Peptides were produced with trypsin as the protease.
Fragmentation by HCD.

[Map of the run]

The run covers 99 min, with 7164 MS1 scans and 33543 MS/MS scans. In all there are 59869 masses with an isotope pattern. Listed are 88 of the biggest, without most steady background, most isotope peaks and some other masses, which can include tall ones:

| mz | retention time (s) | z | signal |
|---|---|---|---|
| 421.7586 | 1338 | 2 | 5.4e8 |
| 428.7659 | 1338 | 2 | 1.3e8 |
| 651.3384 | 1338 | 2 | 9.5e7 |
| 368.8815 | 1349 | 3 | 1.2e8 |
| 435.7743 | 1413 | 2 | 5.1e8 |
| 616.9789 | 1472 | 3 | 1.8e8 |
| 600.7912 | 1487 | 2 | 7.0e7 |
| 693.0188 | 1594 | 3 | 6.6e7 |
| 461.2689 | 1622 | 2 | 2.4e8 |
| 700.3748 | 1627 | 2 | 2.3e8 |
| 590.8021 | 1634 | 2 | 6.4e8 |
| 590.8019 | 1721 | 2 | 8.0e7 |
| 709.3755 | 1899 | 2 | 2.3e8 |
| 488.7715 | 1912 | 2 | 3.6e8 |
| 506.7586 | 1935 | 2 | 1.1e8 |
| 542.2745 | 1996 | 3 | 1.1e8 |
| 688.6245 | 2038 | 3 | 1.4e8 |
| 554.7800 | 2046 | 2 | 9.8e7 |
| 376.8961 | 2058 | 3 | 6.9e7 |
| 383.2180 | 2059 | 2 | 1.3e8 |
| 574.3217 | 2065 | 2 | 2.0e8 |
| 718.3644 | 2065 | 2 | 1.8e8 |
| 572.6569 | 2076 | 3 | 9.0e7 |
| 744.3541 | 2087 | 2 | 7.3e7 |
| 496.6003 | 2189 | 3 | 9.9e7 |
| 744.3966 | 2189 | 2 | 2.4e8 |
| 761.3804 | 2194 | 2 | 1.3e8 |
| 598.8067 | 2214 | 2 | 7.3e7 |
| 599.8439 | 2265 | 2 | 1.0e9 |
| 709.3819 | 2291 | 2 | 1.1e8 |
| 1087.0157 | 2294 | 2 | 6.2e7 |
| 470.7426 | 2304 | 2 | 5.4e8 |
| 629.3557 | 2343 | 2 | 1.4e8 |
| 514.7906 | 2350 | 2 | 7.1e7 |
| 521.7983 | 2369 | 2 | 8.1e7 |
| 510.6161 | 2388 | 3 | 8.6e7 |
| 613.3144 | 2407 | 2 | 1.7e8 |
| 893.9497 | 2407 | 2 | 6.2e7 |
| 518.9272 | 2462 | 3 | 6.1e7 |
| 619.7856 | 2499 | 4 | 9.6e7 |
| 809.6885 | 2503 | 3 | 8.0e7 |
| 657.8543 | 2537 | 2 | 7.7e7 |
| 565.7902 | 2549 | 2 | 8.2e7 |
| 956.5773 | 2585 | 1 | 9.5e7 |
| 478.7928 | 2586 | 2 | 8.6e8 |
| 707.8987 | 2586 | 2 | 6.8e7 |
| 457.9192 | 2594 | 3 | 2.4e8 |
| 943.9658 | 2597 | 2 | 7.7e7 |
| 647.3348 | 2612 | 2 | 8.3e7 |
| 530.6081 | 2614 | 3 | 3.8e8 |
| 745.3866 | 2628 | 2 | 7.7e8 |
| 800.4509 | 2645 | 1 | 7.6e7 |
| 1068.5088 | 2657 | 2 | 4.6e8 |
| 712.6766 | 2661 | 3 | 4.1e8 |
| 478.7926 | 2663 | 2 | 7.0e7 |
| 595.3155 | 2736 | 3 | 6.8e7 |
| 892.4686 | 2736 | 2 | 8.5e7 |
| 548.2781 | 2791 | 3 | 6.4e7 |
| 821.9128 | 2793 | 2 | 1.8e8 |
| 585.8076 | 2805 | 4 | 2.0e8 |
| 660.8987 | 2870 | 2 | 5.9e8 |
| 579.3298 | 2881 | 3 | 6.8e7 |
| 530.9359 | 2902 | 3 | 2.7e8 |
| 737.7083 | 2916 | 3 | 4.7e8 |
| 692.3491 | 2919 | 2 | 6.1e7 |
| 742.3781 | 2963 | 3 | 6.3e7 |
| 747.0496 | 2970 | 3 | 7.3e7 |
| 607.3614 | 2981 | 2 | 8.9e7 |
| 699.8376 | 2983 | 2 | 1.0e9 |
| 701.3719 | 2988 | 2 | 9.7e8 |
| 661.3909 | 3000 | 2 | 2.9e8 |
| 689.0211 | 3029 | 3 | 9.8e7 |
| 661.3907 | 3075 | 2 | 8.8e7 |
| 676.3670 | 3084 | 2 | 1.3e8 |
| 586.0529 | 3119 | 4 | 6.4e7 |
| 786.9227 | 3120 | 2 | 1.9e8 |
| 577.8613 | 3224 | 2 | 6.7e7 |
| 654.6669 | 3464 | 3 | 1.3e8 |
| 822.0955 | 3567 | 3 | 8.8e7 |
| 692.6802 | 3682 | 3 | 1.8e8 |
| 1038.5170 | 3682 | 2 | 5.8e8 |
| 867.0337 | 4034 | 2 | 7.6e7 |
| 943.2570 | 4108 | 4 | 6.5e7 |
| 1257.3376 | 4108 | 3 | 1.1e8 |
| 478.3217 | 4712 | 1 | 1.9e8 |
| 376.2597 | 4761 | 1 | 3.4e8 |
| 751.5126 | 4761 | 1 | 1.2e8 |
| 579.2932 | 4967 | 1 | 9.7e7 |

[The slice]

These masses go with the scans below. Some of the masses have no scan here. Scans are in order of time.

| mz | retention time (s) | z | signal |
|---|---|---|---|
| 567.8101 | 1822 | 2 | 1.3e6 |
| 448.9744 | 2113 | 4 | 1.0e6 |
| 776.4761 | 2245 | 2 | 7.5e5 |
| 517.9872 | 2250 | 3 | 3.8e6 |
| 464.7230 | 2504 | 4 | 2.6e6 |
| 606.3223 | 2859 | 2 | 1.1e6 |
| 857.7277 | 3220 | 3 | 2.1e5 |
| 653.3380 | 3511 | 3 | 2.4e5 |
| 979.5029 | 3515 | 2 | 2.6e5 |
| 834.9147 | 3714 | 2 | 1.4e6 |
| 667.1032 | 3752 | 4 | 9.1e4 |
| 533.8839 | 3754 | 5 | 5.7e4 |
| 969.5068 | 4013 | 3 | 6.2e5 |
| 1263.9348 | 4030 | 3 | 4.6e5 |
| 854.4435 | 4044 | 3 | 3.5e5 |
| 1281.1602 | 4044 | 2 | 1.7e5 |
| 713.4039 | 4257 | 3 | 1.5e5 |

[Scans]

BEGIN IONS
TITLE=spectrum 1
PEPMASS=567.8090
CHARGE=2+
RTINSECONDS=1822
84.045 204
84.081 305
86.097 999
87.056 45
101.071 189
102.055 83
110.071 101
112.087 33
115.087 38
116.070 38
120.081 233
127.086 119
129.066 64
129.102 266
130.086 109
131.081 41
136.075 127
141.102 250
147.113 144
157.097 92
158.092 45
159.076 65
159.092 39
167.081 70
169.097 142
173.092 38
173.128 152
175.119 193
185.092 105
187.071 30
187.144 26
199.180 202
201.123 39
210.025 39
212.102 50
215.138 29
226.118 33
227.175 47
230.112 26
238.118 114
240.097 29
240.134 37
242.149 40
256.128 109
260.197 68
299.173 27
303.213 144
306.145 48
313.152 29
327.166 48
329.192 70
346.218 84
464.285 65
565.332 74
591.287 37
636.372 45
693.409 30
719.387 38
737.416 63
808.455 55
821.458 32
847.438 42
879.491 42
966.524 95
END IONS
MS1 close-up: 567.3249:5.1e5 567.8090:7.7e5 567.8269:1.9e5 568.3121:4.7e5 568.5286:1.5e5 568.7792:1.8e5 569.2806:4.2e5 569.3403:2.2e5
Assignment: APSAATATGFLK
Chance of being right: 99%
Lower-ranked matches: none close
Peaks accounted for: immonium K-NH3 84.081, immonium L/I 86.097, immonium F 120.081, y1-H2O 129.102, y1-NH3 130.086, int SA-CO 131.081, a2 141.102, y1 147.113, int PS-CO 157.097, int SA 159.076, int PS-H2O 167.081, b2 169.097, int AT 173.092, int PS 185.092, int SAA-H2O 212.102, int SAA 230.112, b3-H2O 238.118, b3 256.128, y2 260.197, a4 299.173, int TGF 306.145, b4 327.166, y4 464.285, y5 565.332, y6 636.372, y7 737.416, y8 808.455, y9 879.491, y10 966.524

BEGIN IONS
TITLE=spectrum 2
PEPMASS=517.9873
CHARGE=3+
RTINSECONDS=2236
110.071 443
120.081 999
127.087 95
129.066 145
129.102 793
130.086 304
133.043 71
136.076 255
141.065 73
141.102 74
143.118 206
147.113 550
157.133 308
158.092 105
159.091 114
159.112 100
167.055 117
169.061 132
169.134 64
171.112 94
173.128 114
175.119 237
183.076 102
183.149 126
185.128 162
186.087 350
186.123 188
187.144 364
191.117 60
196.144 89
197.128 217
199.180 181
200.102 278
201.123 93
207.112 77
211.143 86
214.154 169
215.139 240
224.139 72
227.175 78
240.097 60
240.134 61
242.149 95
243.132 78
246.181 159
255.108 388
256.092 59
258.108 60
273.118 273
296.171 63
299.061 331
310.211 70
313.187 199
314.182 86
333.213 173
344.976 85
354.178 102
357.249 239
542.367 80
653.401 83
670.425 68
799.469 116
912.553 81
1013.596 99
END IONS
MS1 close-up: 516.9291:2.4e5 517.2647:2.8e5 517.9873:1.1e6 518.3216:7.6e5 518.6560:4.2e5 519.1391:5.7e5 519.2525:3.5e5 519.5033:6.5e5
Assignment: LAQLITLEQGKPLK
Chance of being right: 99%
Lower-ranked matches: none close
Peaks accounted for: y1-H2O 129.102, y1-NH3 130.086, y1 147.113, a2 157.133, b2 185.128, b3 313.187, int QGK 314.182, y3 357.249, y5 542.367, y6-NH3 653.401, y6 670.425, y7 799.469, y8 912.553, y9 1013.596

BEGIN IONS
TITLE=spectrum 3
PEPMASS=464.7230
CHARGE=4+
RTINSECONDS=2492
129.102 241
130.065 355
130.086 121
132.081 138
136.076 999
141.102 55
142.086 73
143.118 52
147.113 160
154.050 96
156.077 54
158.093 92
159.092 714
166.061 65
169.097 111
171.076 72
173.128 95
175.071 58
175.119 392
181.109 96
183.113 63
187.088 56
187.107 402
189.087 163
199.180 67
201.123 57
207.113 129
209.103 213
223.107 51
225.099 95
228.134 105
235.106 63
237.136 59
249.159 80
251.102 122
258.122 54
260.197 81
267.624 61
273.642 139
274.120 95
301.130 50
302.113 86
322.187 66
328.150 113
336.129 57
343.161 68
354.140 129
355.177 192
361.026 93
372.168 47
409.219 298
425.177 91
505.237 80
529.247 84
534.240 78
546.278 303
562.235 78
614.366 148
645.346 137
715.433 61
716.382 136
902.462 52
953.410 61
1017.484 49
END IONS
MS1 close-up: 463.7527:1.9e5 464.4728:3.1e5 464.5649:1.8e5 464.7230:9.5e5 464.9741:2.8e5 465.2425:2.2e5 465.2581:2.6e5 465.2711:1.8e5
Assignment: SEHAHYLDWAVHSFR at M+1
Chance of being right: 90%
Lower-ranked matches: none close
Peaks accounted for: immonium Y 136.076, y1-NH3 158.093, immonium W 159.092, y1 175.119, int HA-CO 181.109, a2 189.087, int SF-CO 207.113, int HA 209.103, int HS 225.099, int SF 235.106, int VH 237.136, int WA 258.122, y4^2 273.642, int DW-CO 274.120, int HY 301.130, int DW 302.113, y2 322.187, b3-H2O 336.129, b3 354.140, int AHY 372.168, y3 409.219, b4 425.177, y4-NH3 529.247, a5 534.240, y4 546.278, b5 562.235, y5 645.346, y6 716.382, y7 902.462, b8 953.410, y8 1017.484

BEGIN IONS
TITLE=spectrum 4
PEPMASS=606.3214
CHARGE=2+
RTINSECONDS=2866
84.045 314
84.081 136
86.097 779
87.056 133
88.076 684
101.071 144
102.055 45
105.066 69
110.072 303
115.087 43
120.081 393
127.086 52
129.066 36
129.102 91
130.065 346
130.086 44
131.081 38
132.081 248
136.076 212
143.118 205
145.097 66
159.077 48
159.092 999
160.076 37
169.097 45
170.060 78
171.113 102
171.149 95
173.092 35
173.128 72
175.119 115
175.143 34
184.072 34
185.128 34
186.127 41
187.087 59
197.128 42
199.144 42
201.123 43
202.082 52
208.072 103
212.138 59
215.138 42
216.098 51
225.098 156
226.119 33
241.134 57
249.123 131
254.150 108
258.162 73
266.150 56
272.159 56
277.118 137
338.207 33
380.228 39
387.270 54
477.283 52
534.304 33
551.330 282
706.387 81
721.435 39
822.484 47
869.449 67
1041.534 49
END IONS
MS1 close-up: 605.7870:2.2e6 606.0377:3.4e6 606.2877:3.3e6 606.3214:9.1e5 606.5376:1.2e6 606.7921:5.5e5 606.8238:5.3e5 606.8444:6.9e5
Assignment: AVTAYGFDLVR
Chance of being right: 45%
Lower-ranked matches: AVTAYGFDIVR (prob. 45%)
Peaks accounted for, taking the likeliest candidate: immonium L/I 86.097, immonium F 120.081, immonium Y 136.076, a2 143.118, b2 171.113, y1 175.119, b3-H2O 254.150, b3 272.159, y3 387.270, y6 706.387, y7 869.449, y9 1041.534

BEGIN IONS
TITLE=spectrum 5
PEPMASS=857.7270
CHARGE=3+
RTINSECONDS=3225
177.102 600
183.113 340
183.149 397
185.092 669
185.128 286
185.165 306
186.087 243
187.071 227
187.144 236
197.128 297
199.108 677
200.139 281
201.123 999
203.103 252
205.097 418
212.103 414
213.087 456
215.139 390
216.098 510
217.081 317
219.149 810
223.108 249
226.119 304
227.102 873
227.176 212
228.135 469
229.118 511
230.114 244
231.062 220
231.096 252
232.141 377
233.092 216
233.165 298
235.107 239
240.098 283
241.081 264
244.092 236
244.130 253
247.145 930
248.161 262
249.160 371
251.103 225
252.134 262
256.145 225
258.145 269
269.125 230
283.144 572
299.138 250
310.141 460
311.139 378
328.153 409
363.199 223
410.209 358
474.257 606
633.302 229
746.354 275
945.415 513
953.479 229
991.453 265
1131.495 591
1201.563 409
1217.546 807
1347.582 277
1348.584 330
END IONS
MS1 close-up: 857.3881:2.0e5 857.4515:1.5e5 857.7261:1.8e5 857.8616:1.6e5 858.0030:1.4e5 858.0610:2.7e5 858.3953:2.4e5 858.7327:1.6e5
Assignment: no reliable match

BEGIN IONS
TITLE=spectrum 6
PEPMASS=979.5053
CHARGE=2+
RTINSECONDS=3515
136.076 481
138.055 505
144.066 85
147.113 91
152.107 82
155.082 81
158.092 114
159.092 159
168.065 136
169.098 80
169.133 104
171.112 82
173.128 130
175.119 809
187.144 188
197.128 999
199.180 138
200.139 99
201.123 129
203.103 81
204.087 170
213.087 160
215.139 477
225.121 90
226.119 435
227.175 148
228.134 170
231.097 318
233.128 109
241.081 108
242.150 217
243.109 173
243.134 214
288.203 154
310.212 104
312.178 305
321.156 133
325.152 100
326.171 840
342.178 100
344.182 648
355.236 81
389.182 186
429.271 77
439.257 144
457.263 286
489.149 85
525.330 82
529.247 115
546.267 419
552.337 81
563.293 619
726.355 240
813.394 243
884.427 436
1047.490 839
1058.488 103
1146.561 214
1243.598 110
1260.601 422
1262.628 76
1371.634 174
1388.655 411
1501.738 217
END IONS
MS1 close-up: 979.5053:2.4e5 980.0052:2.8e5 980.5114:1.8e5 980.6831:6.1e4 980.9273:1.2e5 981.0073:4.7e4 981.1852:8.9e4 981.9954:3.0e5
Assignment: LTELLQNVYASYPQYR
Chance of being right: 99%
Lower-ranked matches: none close
Peaks accounted for: immonium Y 136.076, y1-NH3 158.092, y1 175.119, a2 187.144, b2-H2O 197.128, int LL-CO 199.180, int TE-CO 203.103, int TE-H2O 213.087, b2 215.139, int EL-H2O 225.121, int PQ 226.119, int LL 227.175, int TE 231.097, int LQ 242.150, int QN 243.109, int EL 243.134, y2-NH3 321.156, b3-H2O 326.171, int QNV 342.178, b3 344.182, int LLQ 355.236, int YPQ 389.182, a4 429.271, b4-H2O 439.257, b4 457.263, y4-NH3 546.267, b5-H2O 552.337, y4 563.293, y5 726.355, y6 813.394, y7 884.427, y8 1047.490, y9 1146.561, y10 1260.601, y11-NH3 1371.634, y11 1388.655, y12 1501.738

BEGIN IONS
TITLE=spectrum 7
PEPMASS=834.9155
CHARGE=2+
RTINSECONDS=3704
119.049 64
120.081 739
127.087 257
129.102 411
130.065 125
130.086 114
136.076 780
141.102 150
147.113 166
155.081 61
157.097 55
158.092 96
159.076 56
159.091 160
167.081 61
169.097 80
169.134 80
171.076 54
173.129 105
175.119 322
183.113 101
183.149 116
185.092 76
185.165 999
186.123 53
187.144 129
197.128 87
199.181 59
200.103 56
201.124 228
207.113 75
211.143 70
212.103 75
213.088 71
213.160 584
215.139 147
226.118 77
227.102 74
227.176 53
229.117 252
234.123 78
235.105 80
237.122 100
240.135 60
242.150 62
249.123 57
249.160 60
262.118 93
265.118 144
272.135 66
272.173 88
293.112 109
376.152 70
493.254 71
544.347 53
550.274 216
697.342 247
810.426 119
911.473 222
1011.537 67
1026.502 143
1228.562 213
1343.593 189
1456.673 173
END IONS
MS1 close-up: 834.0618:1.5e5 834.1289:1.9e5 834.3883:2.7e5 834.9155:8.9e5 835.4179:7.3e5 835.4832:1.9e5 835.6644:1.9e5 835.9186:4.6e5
Assignment: IVLDSDDTLFGGFNR
Chance of being right: 99%
Lower-ranked matches: none close
Peaks accounted for: immonium F 120.081, y1-NH3 158.092, y1 175.119, a2 185.165, int TL-CO 187.144, int TL-H2O 197.128, int LD-CO 201.124, b2 213.160, int TL 215.139, int LD 229.117, int FN-CO 234.123, int FN 262.118, y2-NH3 272.135, y4 493.254, y5 550.274, y6 697.342, y7 810.426, y8 911.473, y9 1026.502, y11 1228.562, y12 1343.593, y13 1456.673

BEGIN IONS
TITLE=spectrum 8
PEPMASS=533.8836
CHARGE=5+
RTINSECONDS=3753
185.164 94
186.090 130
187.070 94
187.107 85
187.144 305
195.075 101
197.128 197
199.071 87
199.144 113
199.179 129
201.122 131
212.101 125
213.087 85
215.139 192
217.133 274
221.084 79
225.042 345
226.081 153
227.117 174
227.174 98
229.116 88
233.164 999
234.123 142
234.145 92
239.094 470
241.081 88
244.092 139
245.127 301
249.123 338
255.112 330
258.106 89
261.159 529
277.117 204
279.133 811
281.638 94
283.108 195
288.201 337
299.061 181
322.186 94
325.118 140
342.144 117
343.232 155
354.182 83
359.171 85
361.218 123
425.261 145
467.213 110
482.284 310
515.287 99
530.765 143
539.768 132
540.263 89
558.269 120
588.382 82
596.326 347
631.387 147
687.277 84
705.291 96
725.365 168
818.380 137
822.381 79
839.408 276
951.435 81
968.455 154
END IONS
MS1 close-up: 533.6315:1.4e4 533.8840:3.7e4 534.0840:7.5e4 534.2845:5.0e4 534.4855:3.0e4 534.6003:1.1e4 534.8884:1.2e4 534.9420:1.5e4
Assignment: NPFLFKSNKFLTLFENENGHIR
Chance of being right: 90%
Lower-ranked matches: none close
Peaks accounted for: b2-NH3 195.075, b2 212.101, y2 288.201, b3-NH3 342.144, y6-H2O^2 354.182, b3 359.171, y3 425.261, y4 482.284, y9^2 558.269, y5 596.326, y6 725.365, y7-NH3 822.381, y7 839.408, y8-NH3 951.435, y8 968.455

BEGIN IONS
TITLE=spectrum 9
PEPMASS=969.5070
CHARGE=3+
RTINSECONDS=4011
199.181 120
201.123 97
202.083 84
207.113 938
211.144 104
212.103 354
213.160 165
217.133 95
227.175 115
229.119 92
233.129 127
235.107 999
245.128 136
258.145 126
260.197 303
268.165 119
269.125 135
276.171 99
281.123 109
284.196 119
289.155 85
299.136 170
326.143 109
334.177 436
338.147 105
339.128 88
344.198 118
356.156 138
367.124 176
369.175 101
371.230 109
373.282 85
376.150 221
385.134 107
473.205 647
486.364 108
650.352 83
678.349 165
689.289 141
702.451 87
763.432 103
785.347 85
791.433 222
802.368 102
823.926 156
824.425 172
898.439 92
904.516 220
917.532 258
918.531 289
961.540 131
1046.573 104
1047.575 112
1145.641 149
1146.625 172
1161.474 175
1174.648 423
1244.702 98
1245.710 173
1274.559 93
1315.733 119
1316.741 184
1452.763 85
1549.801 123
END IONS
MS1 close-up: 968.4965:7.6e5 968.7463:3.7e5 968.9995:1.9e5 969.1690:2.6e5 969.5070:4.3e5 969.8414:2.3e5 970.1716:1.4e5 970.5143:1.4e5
Assignment: KYESGLLLGPNSPPYDPNNFTDLILK at M+1
Chance of being right: 90%
Lower-ranked matches: none close
Peaks accounted for: y2 260.197, y3 373.282, y4 486.364, a6 650.352, b6 678.349, y6 702.451, b7 791.433, y14^2 823.926, y14^2 13C 824.425, b8 904.516, b9 961.540, y10 1174.648, y12 1452.763, y13 1549.801

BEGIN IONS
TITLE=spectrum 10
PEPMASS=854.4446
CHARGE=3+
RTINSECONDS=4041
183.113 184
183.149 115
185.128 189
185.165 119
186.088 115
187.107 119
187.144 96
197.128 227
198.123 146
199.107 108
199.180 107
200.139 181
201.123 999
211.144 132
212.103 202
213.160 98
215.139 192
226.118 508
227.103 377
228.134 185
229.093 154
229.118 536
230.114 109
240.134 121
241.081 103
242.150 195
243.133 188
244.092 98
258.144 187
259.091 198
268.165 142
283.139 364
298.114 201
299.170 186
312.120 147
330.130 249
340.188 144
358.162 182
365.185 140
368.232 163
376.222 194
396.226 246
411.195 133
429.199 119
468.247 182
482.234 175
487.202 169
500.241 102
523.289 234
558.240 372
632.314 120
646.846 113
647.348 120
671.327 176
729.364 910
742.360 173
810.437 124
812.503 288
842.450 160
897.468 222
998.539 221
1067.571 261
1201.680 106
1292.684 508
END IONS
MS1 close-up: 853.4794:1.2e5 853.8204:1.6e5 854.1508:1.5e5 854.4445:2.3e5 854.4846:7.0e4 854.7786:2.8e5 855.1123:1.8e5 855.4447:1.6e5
Assignment: DLEEAIALNNSVPQGLSSSIFTQK
Chance of being right: 99%
Lower-ranked matches: none close
Peaks accounted for: a2 201.123, b2 229.118, y2-NH3 258.144, int PQG 283.139, int ALN 299.170, int EEA-H2O 312.120, int EEA 330.130, b3 358.162, y3 376.222, int PQGL 396.226, b4 487.202, y4 523.289, b5 558.240, y12^2 646.846, y12^2 13C 647.348, b6 671.327, b7 742.360, y7 810.437, y8 897.468, y10 1067.571, y12 1292.684

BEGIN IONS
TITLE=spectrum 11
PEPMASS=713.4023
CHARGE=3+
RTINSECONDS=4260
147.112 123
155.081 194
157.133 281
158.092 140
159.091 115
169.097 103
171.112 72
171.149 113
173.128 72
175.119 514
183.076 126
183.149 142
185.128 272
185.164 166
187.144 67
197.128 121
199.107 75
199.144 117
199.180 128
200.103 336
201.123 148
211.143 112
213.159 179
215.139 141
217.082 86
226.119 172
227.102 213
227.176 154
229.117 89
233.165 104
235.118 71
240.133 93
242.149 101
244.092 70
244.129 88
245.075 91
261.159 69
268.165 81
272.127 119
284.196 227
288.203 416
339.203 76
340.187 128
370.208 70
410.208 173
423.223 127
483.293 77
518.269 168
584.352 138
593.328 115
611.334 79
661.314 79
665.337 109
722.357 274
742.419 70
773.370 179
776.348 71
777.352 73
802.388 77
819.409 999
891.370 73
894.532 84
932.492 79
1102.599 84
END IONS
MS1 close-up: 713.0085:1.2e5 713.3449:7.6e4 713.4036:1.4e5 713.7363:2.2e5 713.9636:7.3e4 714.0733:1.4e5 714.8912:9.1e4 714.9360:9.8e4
Assignment: AQLGLPELTLGIIPGFGGTQR
Chance of being right: 99%
Lower-ranked matches: none close
Peaks accounted for: y1-NH3 158.092, y1 175.119, b2-NH3 183.076, b2 200.103, int GLP 268.165, int LGL 284.196, int LPE 340.187, b4 370.208, y8^2 410.208, b5 483.293, y5 518.269, y6 665.337, y7 722.357, y8-NH3 802.388, y8 819.409, y9 932.492, y11 1102.599

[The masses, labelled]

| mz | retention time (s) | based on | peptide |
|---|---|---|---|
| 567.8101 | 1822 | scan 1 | APSAATATGFLK |
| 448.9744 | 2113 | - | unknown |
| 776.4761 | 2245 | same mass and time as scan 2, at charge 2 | LAQLITLEQGKPLK |
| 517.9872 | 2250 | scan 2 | LAQLITLEQGKPLK |
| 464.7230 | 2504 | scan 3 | SEHAHYLDWAVHSFR at M+1 |
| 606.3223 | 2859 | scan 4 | AVTAYGFDLVR (I or L uncertain) |
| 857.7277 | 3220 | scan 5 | unknown |
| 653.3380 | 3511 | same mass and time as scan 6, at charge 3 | LTELLQNVYASYPQYR |
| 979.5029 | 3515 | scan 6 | LTELLQNVYASYPQYR |
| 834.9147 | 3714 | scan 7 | IVLDSDDTLFGGFNR |
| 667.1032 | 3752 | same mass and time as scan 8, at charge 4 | NPFLFKSNKFLTLFENENGHIR |
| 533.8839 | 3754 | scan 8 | NPFLFKSNKFLTLFENENGHIR |
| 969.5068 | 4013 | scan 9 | KYESGLLLGPNSPPYDPNNFTDLILK at M+1 |
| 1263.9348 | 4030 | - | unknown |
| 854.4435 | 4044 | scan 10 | DLEEAIALNNSVPQGLSSSIFTQK |
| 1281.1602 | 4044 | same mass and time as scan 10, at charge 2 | DLEEAIALNNSVPQGLSSSIFTQK |
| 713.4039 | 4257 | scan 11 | AQLGLPELTLGIIPGFGGTQR |